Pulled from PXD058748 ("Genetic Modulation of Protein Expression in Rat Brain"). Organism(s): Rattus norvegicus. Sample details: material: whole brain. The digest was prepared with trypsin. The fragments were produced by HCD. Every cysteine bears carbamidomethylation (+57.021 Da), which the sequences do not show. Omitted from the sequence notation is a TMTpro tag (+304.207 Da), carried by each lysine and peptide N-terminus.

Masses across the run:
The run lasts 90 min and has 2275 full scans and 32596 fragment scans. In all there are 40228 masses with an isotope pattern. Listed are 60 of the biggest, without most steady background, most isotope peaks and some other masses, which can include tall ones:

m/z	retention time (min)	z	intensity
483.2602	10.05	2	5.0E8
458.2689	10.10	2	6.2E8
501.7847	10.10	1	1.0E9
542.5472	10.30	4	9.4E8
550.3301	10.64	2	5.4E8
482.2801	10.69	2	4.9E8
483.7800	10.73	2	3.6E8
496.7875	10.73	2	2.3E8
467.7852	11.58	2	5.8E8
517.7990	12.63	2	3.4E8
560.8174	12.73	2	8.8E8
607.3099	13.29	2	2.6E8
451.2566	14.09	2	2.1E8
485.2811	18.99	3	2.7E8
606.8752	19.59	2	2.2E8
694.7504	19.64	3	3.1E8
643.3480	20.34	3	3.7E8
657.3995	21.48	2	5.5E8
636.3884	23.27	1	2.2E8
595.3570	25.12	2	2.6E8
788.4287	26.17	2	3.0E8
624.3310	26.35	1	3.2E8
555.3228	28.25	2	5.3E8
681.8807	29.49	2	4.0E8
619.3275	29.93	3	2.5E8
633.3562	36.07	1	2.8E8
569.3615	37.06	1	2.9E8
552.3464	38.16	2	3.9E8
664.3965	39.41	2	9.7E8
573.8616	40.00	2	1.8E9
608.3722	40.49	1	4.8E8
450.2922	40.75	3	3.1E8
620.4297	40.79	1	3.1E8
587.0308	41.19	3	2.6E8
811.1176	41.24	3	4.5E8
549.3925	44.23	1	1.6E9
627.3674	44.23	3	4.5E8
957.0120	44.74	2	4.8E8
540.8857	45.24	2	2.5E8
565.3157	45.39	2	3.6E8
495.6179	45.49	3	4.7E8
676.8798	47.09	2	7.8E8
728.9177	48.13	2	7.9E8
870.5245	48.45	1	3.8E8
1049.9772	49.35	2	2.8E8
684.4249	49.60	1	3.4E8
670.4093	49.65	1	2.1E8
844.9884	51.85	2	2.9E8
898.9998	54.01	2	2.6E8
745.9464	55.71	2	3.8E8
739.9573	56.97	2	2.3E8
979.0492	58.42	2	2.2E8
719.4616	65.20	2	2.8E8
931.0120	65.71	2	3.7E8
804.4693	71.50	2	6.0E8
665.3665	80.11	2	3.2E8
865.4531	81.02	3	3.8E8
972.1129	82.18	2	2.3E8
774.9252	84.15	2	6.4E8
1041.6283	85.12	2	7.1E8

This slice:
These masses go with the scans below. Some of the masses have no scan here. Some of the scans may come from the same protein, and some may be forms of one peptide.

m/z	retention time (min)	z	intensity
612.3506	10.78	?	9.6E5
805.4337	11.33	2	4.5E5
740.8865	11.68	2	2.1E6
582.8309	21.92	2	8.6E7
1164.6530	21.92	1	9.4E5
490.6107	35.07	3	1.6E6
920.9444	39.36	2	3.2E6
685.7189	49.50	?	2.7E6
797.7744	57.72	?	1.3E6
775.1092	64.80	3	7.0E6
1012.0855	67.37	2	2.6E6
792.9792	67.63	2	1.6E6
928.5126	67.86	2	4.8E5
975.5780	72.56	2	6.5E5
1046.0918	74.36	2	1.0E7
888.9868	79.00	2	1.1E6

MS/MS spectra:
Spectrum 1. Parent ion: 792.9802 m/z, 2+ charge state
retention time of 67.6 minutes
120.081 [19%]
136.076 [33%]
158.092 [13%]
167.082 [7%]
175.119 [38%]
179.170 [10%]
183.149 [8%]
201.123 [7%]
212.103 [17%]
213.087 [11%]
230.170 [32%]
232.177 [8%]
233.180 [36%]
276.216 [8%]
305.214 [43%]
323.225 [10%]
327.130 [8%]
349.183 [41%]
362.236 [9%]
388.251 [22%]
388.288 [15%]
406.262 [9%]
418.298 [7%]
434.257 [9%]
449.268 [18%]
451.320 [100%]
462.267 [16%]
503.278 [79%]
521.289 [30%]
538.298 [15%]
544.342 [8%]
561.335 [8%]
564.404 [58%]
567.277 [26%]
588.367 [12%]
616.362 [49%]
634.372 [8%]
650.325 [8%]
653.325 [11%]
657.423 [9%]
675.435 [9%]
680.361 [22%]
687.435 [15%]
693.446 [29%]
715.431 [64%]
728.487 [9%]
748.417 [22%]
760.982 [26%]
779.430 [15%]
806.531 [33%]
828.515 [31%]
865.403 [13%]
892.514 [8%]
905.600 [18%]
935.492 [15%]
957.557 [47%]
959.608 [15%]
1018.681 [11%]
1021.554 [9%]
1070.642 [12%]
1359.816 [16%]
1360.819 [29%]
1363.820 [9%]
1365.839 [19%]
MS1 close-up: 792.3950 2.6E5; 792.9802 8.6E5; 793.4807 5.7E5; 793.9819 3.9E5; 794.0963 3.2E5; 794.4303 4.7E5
Best match: M[+15.9949]DLVLELK [secure, 99%]
Annotation:
ion	m/z
y1	451.320
y2	564.404
y3	693.446
y4	806.531
y5	905.600
y6	1018.681
b2	567.277
b3	680.361
b4	779.430
b5	892.514
b6	1021.554
y3-18	675.435
b2-64	503.278
b3-64	616.362
b4-64	715.431
b5-64	828.515
b6-64	957.557
b7-64	1070.642
prec-64(2+)	760.982
cleaved tag	305.214

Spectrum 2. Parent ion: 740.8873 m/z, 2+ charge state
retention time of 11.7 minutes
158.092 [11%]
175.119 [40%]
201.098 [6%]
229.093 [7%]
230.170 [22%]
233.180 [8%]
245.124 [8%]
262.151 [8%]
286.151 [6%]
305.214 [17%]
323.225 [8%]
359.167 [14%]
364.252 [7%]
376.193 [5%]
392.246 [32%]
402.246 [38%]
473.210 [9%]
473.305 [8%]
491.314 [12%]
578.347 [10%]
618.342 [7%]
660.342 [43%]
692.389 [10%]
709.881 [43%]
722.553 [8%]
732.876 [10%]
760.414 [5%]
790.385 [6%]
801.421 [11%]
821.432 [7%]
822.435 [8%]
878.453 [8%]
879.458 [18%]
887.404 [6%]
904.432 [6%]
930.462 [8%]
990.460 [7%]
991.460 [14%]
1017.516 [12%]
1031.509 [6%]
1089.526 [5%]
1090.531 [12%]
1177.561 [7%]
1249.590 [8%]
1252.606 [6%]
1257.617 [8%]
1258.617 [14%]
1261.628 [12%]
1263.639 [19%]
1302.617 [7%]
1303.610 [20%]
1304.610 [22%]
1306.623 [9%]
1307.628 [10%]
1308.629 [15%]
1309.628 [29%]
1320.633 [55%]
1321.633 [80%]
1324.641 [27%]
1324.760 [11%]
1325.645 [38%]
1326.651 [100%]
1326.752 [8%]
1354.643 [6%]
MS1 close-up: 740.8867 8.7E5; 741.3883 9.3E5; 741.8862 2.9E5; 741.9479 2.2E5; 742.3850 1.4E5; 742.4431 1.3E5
Best match: SVSNEGLNNSR [secure, 99%]
Annotation:
ion	m/z
y1	175.119
y2	262.151
y3	376.193
y6	660.342
y9	990.460
y10	1089.526
b1	392.246
b2	491.314
b3	578.347
b4	692.389
b5	821.432
b6	878.453
y1-17	158.092
y2-17	245.124
y3-17	359.167
y4-17	473.210
b2-18	473.305
a1	364.252
cleaved tag	305.214

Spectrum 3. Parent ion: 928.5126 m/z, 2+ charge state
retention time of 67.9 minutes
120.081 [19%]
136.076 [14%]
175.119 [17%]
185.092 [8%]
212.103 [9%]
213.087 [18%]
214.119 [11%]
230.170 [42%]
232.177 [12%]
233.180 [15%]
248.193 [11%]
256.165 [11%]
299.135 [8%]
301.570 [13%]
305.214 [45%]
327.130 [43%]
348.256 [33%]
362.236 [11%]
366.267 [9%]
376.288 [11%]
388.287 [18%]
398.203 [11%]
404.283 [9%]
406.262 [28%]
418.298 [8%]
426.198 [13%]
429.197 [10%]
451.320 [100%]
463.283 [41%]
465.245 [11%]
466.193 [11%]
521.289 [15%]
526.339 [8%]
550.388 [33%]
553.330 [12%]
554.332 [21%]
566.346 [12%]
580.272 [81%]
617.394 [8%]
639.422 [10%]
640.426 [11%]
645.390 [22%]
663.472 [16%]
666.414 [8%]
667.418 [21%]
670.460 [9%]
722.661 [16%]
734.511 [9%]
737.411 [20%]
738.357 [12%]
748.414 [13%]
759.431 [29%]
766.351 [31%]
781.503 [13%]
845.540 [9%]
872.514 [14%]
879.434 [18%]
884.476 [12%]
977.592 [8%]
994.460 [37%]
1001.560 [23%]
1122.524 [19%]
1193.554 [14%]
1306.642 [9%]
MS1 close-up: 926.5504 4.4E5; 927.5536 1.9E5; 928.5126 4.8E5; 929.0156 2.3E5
Best match: CDWIDQAIVK [secure, 99%]
Annotation:
ion	m/z
y1	451.320
y2	550.388
y3	663.472
y4	734.511
y6	977.592
b1	465.245
b2	580.272
b3	766.351
b4	879.434
b5	994.460
b6	1122.524
b7	1193.554
b8	1306.642
y5-17	845.540
a3	738.357
cleaved tag	305.214

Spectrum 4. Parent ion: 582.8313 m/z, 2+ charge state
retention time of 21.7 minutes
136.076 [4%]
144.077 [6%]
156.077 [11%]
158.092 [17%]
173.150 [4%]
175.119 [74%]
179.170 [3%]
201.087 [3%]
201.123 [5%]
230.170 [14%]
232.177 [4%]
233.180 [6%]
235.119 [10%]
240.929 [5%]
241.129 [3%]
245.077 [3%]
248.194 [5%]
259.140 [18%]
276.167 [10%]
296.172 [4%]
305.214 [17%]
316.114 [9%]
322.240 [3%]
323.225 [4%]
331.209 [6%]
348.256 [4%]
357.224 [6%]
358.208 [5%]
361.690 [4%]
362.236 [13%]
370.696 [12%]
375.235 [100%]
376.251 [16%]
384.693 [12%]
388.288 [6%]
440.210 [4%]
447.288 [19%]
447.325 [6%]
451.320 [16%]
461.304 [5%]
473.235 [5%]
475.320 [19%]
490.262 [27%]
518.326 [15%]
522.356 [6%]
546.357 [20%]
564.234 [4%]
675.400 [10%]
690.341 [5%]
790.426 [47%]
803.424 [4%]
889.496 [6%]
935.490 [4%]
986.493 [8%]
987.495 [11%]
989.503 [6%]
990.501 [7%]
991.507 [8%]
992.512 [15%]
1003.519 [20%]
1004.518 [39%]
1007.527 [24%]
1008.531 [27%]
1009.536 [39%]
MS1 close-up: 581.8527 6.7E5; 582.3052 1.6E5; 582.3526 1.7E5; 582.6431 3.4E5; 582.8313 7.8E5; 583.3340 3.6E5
Best match: GLAEDVTR [secure, 99%]
Annotation:
ion	m/z
y1	175.119
y2	276.167
y3	375.235
y4	490.262
y6	690.341
y7	803.424
b1	362.236
b2	475.320
b3	546.357
b4	675.400
b5	790.426
b6	889.496
y1-17	158.092
y2-17	259.140
y3-18	357.224
y3-17	358.208
y4-17	473.235
a2	447.325
int AE	201.087
int VT	201.123
int ED	245.077
int AED	316.114
cleaved tag	305.214

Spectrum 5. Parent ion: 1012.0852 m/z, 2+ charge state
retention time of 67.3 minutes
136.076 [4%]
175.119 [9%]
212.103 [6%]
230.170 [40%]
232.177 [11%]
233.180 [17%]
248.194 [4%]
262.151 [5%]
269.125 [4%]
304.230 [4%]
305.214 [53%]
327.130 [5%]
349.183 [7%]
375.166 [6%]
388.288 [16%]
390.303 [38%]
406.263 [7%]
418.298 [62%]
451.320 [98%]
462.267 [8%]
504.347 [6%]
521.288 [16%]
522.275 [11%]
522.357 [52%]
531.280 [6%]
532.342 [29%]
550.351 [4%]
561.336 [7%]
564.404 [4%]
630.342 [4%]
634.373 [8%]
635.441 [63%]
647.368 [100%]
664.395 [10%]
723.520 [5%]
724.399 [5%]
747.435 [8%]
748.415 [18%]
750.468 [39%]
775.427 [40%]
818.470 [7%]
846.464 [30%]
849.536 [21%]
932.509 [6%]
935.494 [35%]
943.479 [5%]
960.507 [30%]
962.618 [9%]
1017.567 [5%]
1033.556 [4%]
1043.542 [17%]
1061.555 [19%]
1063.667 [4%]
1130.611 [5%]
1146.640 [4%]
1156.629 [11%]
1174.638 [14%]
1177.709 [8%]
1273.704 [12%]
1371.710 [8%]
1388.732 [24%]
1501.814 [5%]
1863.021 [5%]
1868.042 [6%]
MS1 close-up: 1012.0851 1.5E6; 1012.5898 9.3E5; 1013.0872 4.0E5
Best match: LNDQANTLVDLAK [secure, 99%]
Annotation:
ion	m/z
y1	451.320
y2	522.357
y3	635.441
y4	750.468
y5	849.536
y6	962.618
y7	1063.667
y8	1177.709
b1	418.298
b2	532.342
b3	647.368
b4	775.427
b5	846.464
b6	960.507
b7	1061.555
b8	1174.638
b9	1273.704
b10	1388.732
b11	1501.814
b3-17	630.342
b6-17	943.479
b7-18	1043.542
b8-18	1156.629
b10-17	1371.710
a1	390.303
a2	504.347
a4	747.435
a5	818.470
a6	932.509
a7	1033.556
a8	1146.640
cleaved tag	305.214

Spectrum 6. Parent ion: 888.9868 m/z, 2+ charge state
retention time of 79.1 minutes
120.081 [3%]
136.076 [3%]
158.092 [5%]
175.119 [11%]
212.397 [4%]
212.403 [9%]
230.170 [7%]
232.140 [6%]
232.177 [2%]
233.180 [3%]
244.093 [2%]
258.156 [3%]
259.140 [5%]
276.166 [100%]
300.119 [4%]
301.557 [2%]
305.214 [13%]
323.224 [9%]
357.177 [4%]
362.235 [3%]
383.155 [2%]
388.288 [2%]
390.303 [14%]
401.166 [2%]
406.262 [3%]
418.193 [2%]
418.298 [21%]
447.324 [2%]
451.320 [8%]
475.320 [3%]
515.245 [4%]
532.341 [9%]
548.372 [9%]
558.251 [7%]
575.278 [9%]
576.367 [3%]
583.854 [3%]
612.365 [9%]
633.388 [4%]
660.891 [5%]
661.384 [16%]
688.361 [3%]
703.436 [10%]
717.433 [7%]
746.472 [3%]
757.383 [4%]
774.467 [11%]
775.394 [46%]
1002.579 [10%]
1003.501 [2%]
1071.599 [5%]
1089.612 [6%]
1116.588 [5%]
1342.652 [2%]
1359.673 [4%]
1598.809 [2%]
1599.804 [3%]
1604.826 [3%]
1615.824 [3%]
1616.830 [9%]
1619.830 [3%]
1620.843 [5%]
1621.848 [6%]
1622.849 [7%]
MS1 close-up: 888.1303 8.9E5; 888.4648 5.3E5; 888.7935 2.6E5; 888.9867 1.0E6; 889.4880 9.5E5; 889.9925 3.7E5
Best match: INELLDSLPSDTR [secure, 99%]
Annotation:
ion	m/z
y1	175.119
y2	276.166
y5	575.278
y6	688.361
y7	775.394
y9	1003.501
y10	1116.588
y12	1359.673
b1	418.298
b2	532.341
b3	661.384
b4	774.467
b6	1002.579
b7	1089.612
y1-17	158.092
y2-18	258.156
y2-17	259.140
y5-17	558.251
y7-18	757.383
y12-17	1342.652
b7-18	1071.599
a1	390.303
a3	633.388
a4	746.472
int NE	244.093
int PSD	300.119
int NEL	357.177
int PSDT	401.166
cleaved tag	305.214

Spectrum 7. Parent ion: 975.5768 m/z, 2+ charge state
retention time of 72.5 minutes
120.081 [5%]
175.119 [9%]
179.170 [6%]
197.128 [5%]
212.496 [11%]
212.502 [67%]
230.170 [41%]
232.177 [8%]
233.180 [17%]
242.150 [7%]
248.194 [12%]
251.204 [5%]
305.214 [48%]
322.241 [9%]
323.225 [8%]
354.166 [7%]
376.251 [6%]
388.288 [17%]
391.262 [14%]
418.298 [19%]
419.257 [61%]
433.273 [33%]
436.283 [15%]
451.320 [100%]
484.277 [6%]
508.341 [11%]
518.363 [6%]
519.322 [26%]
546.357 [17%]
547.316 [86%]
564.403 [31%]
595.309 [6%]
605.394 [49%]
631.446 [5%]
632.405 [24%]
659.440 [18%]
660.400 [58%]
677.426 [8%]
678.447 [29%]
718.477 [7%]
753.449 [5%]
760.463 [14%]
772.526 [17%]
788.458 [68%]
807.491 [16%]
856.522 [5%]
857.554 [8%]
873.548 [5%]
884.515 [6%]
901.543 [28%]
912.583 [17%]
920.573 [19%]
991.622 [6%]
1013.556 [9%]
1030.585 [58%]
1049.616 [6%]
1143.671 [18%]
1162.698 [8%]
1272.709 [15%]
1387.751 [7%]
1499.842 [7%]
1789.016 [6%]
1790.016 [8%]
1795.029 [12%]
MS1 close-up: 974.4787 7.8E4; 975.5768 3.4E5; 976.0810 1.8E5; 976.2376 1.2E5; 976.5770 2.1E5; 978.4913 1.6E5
Best match: NQLQLELENLK [secure, 99%]
Annotation:
ion	m/z
y1	451.320
y2	564.403
y3	678.447
y4	807.491
y5	920.573
y6	1049.616
y7	1162.698
b1	419.257
b2	547.316
b3	660.400
b4	788.458
b5	901.543
b6	1030.585
b7	1143.671
b8	1272.709
b10	1499.842
b5-17	884.515
b6-17	1013.556
a1	391.262
a2	519.322
a3	632.405
a4	760.463
a5	873.548
int QL	242.150
int LQLE	484.277
cleaved tag	305.214

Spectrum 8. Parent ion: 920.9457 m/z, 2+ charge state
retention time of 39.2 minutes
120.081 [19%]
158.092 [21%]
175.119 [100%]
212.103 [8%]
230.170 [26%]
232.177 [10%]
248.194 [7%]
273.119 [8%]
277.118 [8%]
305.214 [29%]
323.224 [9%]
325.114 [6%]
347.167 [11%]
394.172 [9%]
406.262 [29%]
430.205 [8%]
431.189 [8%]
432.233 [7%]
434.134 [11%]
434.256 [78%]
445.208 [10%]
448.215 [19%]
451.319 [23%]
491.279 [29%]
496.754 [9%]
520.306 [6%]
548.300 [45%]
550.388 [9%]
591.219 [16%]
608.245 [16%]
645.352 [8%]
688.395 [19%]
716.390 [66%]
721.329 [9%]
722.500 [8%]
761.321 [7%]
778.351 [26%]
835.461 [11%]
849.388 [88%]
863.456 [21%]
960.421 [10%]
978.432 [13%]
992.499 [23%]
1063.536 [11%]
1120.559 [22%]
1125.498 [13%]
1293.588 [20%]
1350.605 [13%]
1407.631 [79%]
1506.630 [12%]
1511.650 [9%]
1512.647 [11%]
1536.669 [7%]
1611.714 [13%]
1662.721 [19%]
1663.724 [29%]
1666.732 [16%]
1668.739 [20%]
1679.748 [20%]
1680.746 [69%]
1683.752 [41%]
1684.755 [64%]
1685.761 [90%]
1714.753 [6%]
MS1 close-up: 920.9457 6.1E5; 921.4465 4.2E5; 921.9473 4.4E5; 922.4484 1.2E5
Best match: EGGPAFEAGLCTGDR [secure, 99%]
Annotation:
ion	m/z
y1	175.119
y3	347.167
y4	448.215
y5	608.245
y6	721.329
y7	778.351
y8	849.388
y9	978.432
y10	1125.498
y12	1293.588
y13	1350.605
y14	1407.631
b1	434.256
b2	491.279
b3	548.300
b4	645.352
b5	716.390
b6	863.456
b7	992.499
b8	1063.536
b9	1120.559
y1-17	158.092
y2-17	273.119
y4-18	430.205
y4-17	431.189
y5-17	591.219
y7-17	761.321
y9-18	960.421
a1	406.262
a3	520.306
a5	688.395
a6	835.461
int GGP	212.103
int FE	277.118
int CTGD	434.134
int PAFE	445.208
immonium F	120.081
cleaved tag	305.214

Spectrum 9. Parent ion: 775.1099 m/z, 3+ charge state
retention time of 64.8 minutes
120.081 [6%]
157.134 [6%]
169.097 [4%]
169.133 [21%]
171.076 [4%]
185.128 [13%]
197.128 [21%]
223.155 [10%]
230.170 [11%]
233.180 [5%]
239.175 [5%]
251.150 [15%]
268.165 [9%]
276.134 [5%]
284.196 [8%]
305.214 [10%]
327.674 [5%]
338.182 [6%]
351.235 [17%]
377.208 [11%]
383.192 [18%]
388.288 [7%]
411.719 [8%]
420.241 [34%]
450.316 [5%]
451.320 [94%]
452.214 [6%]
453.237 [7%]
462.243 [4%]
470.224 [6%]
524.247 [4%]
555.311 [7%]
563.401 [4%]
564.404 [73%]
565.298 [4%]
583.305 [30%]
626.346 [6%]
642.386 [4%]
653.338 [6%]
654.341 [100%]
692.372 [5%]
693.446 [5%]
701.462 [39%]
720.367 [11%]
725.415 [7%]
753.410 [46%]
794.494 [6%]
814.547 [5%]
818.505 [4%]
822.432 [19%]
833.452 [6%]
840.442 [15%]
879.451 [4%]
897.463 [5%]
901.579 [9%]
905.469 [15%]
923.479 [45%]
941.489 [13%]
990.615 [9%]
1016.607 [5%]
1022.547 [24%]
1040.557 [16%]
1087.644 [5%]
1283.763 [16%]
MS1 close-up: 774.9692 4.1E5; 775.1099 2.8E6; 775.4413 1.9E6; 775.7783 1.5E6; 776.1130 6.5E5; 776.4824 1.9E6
Best match: DYAVSTVPVADSLHLK [secure, 99%]
Annotation:
ion	m/z
y1	451.320
y2	564.404
y3	701.462
y3(2+)	351.235
y4	814.547
y5	901.579
y6	1016.607
y7	1087.644
y9	1283.763
y9(2+)	642.386
b1	420.241
b2	583.305
b3	654.341
b4	753.410
b5	840.442
b6	941.489
b7	1040.557
b2-18	565.298
b5-18	822.432
b6-18	923.479
b7-18	1022.547
a2	555.311
a3	626.346
a4	725.415
int VP-28	169.133
int VP	197.128
int LH-28	223.155
int LH	251.150
int PVA	268.165
int SLH	338.182
int PVAD	383.192
int PVADS	470.224
cleaved tag	305.214

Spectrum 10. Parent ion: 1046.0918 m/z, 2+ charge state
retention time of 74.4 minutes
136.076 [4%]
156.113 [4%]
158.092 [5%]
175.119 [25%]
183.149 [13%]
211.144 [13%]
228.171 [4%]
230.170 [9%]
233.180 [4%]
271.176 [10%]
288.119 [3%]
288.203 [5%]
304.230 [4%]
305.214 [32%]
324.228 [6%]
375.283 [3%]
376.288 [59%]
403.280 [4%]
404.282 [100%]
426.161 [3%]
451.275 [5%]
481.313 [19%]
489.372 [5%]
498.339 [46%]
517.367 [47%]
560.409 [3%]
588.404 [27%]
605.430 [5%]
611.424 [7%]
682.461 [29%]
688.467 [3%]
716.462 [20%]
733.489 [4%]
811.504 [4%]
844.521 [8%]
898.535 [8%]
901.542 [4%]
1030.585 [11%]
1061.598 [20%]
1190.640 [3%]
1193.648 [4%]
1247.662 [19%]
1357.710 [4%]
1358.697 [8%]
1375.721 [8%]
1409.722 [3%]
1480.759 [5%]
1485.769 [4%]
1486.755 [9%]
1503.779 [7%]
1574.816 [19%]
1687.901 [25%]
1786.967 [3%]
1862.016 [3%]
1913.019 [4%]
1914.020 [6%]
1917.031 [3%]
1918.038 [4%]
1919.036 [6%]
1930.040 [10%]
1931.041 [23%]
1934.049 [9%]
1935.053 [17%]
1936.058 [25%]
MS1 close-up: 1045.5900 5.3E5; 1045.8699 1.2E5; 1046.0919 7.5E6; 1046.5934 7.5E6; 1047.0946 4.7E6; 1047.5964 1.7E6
Best match: VLAQQGEYSEAIPILR [secure, 99%]
Annotation:
ion	m/z
y1	175.119
y2	288.203
y4	498.339
y5	611.424
y6	682.461
y7	811.504
y8	898.535
y9	1061.598
y10	1190.640
y11	1247.662
y12	1375.721
y13	1503.779
y14	1574.816
y15	1687.901
b1	404.282
b2	517.367
b3	588.404
b4	716.462
b5	844.521
b6	901.542
b7	1030.585
b8	1193.648
b10	1409.722
b11	1480.759
y1-17	158.092
y2-17	271.176
y4-17	481.313
y12-18	1357.710
y12-17	1358.697
y13-18	1485.769
y13-17	1486.755
b14-17	1786.967
a1	376.288
a2	489.372
a3	560.409
a4	688.467
int IP-28	183.149
int IP	211.144
int SEA	288.119
int IPI	324.228
immonium Y	136.076
cleaved tag	305.214

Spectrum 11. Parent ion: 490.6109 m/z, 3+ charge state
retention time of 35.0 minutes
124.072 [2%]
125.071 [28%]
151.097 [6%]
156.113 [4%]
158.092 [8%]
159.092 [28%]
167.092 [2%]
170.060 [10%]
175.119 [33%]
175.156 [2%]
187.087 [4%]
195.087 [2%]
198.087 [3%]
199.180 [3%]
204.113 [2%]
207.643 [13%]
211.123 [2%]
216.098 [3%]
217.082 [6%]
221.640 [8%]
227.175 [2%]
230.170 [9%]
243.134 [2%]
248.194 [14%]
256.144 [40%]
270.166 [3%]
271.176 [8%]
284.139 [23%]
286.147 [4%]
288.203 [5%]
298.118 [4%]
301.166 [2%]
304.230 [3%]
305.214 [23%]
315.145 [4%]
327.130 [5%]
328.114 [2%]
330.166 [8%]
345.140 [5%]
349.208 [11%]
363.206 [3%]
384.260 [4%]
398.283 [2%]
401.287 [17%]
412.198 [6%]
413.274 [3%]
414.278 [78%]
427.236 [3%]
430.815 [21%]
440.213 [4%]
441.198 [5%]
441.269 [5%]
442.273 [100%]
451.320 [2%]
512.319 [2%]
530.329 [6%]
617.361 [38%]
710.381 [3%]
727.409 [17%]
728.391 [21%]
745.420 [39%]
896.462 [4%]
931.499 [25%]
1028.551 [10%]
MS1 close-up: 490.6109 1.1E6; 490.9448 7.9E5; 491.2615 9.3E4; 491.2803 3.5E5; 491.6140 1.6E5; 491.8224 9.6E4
Best match: HPWQSELLR [secure, 99%]
Annotation:
ion	m/z
y1	175.119
y2	288.203
y3	401.287
y4	530.329
y5	617.361
y6	745.420
y7	931.499
y8	1028.551
b1	442.273
b1(2+)	221.640
b2(2+)	270.166
b3(2+)	363.206
b4(2+)	427.236
y1-17	158.092
y2-17	271.176
y3-17	384.260
y4-18	512.319
y6-18	727.409
y6-17	728.391
a1	414.278
int QS-18	198.087
int LL-28	199.180
int QS	216.098
int SE	217.082
int LL	227.175
int EL	243.134
int PW-28	256.144
int PW	284.139
int WQ	315.145
int QSE-18	327.130
int SEL	330.166
int QSE	345.140
int PWQ	412.198
immonium W	159.092
cleaved tag	305.214

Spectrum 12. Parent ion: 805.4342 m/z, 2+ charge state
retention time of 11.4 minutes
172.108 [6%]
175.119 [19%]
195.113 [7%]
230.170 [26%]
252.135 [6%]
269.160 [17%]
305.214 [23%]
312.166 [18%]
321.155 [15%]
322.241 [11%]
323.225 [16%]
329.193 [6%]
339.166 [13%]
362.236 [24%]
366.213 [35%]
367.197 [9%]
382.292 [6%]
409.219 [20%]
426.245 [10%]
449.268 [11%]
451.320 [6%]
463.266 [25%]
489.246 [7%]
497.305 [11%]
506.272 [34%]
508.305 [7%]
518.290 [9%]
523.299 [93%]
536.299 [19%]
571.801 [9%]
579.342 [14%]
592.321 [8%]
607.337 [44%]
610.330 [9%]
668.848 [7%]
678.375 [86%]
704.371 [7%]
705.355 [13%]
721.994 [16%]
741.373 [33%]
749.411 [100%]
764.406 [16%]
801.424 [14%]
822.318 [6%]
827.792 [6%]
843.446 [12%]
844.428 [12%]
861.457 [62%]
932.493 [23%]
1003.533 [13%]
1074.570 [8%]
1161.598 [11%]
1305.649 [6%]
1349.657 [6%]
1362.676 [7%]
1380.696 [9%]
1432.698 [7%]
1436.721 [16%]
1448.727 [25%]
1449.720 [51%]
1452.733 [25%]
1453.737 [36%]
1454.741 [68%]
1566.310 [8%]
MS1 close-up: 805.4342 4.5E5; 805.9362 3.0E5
Best match: GSSAAAPPGSPPPGR [secure, 99%]
Annotation:
ion	m/z
y1	175.119
y3	329.193
y4	426.245
y5	523.299
y6	610.330
y8	764.406
y9	861.457
y10	932.493
y11	1003.533
y12	1074.570
y13	1161.598
b1	362.236
b2	449.268
b3	536.299
b4	607.337
b5	678.375
b6	749.411
y3-17	312.166
y4-17	409.219
y5-17	506.272
y6-18	592.321
y9-18	843.446
y9-17	844.428
b3-18	518.290
a3	508.305
a4	579.342
int PP	195.113
int PPG	252.135
int PPGS	339.166
cleaved tag	305.214

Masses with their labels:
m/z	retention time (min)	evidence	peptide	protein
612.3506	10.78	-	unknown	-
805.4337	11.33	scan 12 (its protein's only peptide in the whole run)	GSSAAAPPGSPPPGR	Stk32c (rests on one peptide)
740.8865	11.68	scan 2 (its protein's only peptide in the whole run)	SVSNEGLNNSR	Camsap2 (rests on one peptide)
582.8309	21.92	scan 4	GLAEDVTR	Palm
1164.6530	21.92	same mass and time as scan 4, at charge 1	GLAEDVTR	Palm
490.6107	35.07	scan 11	HPWQSELLR	Kctd16
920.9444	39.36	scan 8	EGGPAFEAGLCTGDR	Arhgap21
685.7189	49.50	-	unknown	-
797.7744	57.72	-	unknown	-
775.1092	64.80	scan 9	DYAVSTVPVADSLHLK	Ddah1
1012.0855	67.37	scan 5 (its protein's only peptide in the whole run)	LNDQANTLVDLAK	Kcnn2 (rests on one peptide)
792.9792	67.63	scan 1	M[+15.9949]DLVLELK	Itpr1
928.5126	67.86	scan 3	CDWIDQAIVK	Dst
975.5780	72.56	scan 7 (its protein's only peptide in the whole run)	NQLQLELENLK	Fam184a (rests on one peptide)
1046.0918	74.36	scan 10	VLAQQGEYSEAIPILR	Fkbp8
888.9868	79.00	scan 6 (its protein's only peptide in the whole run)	INELLDSLPSDTR	Serping1 (rests on one peptide)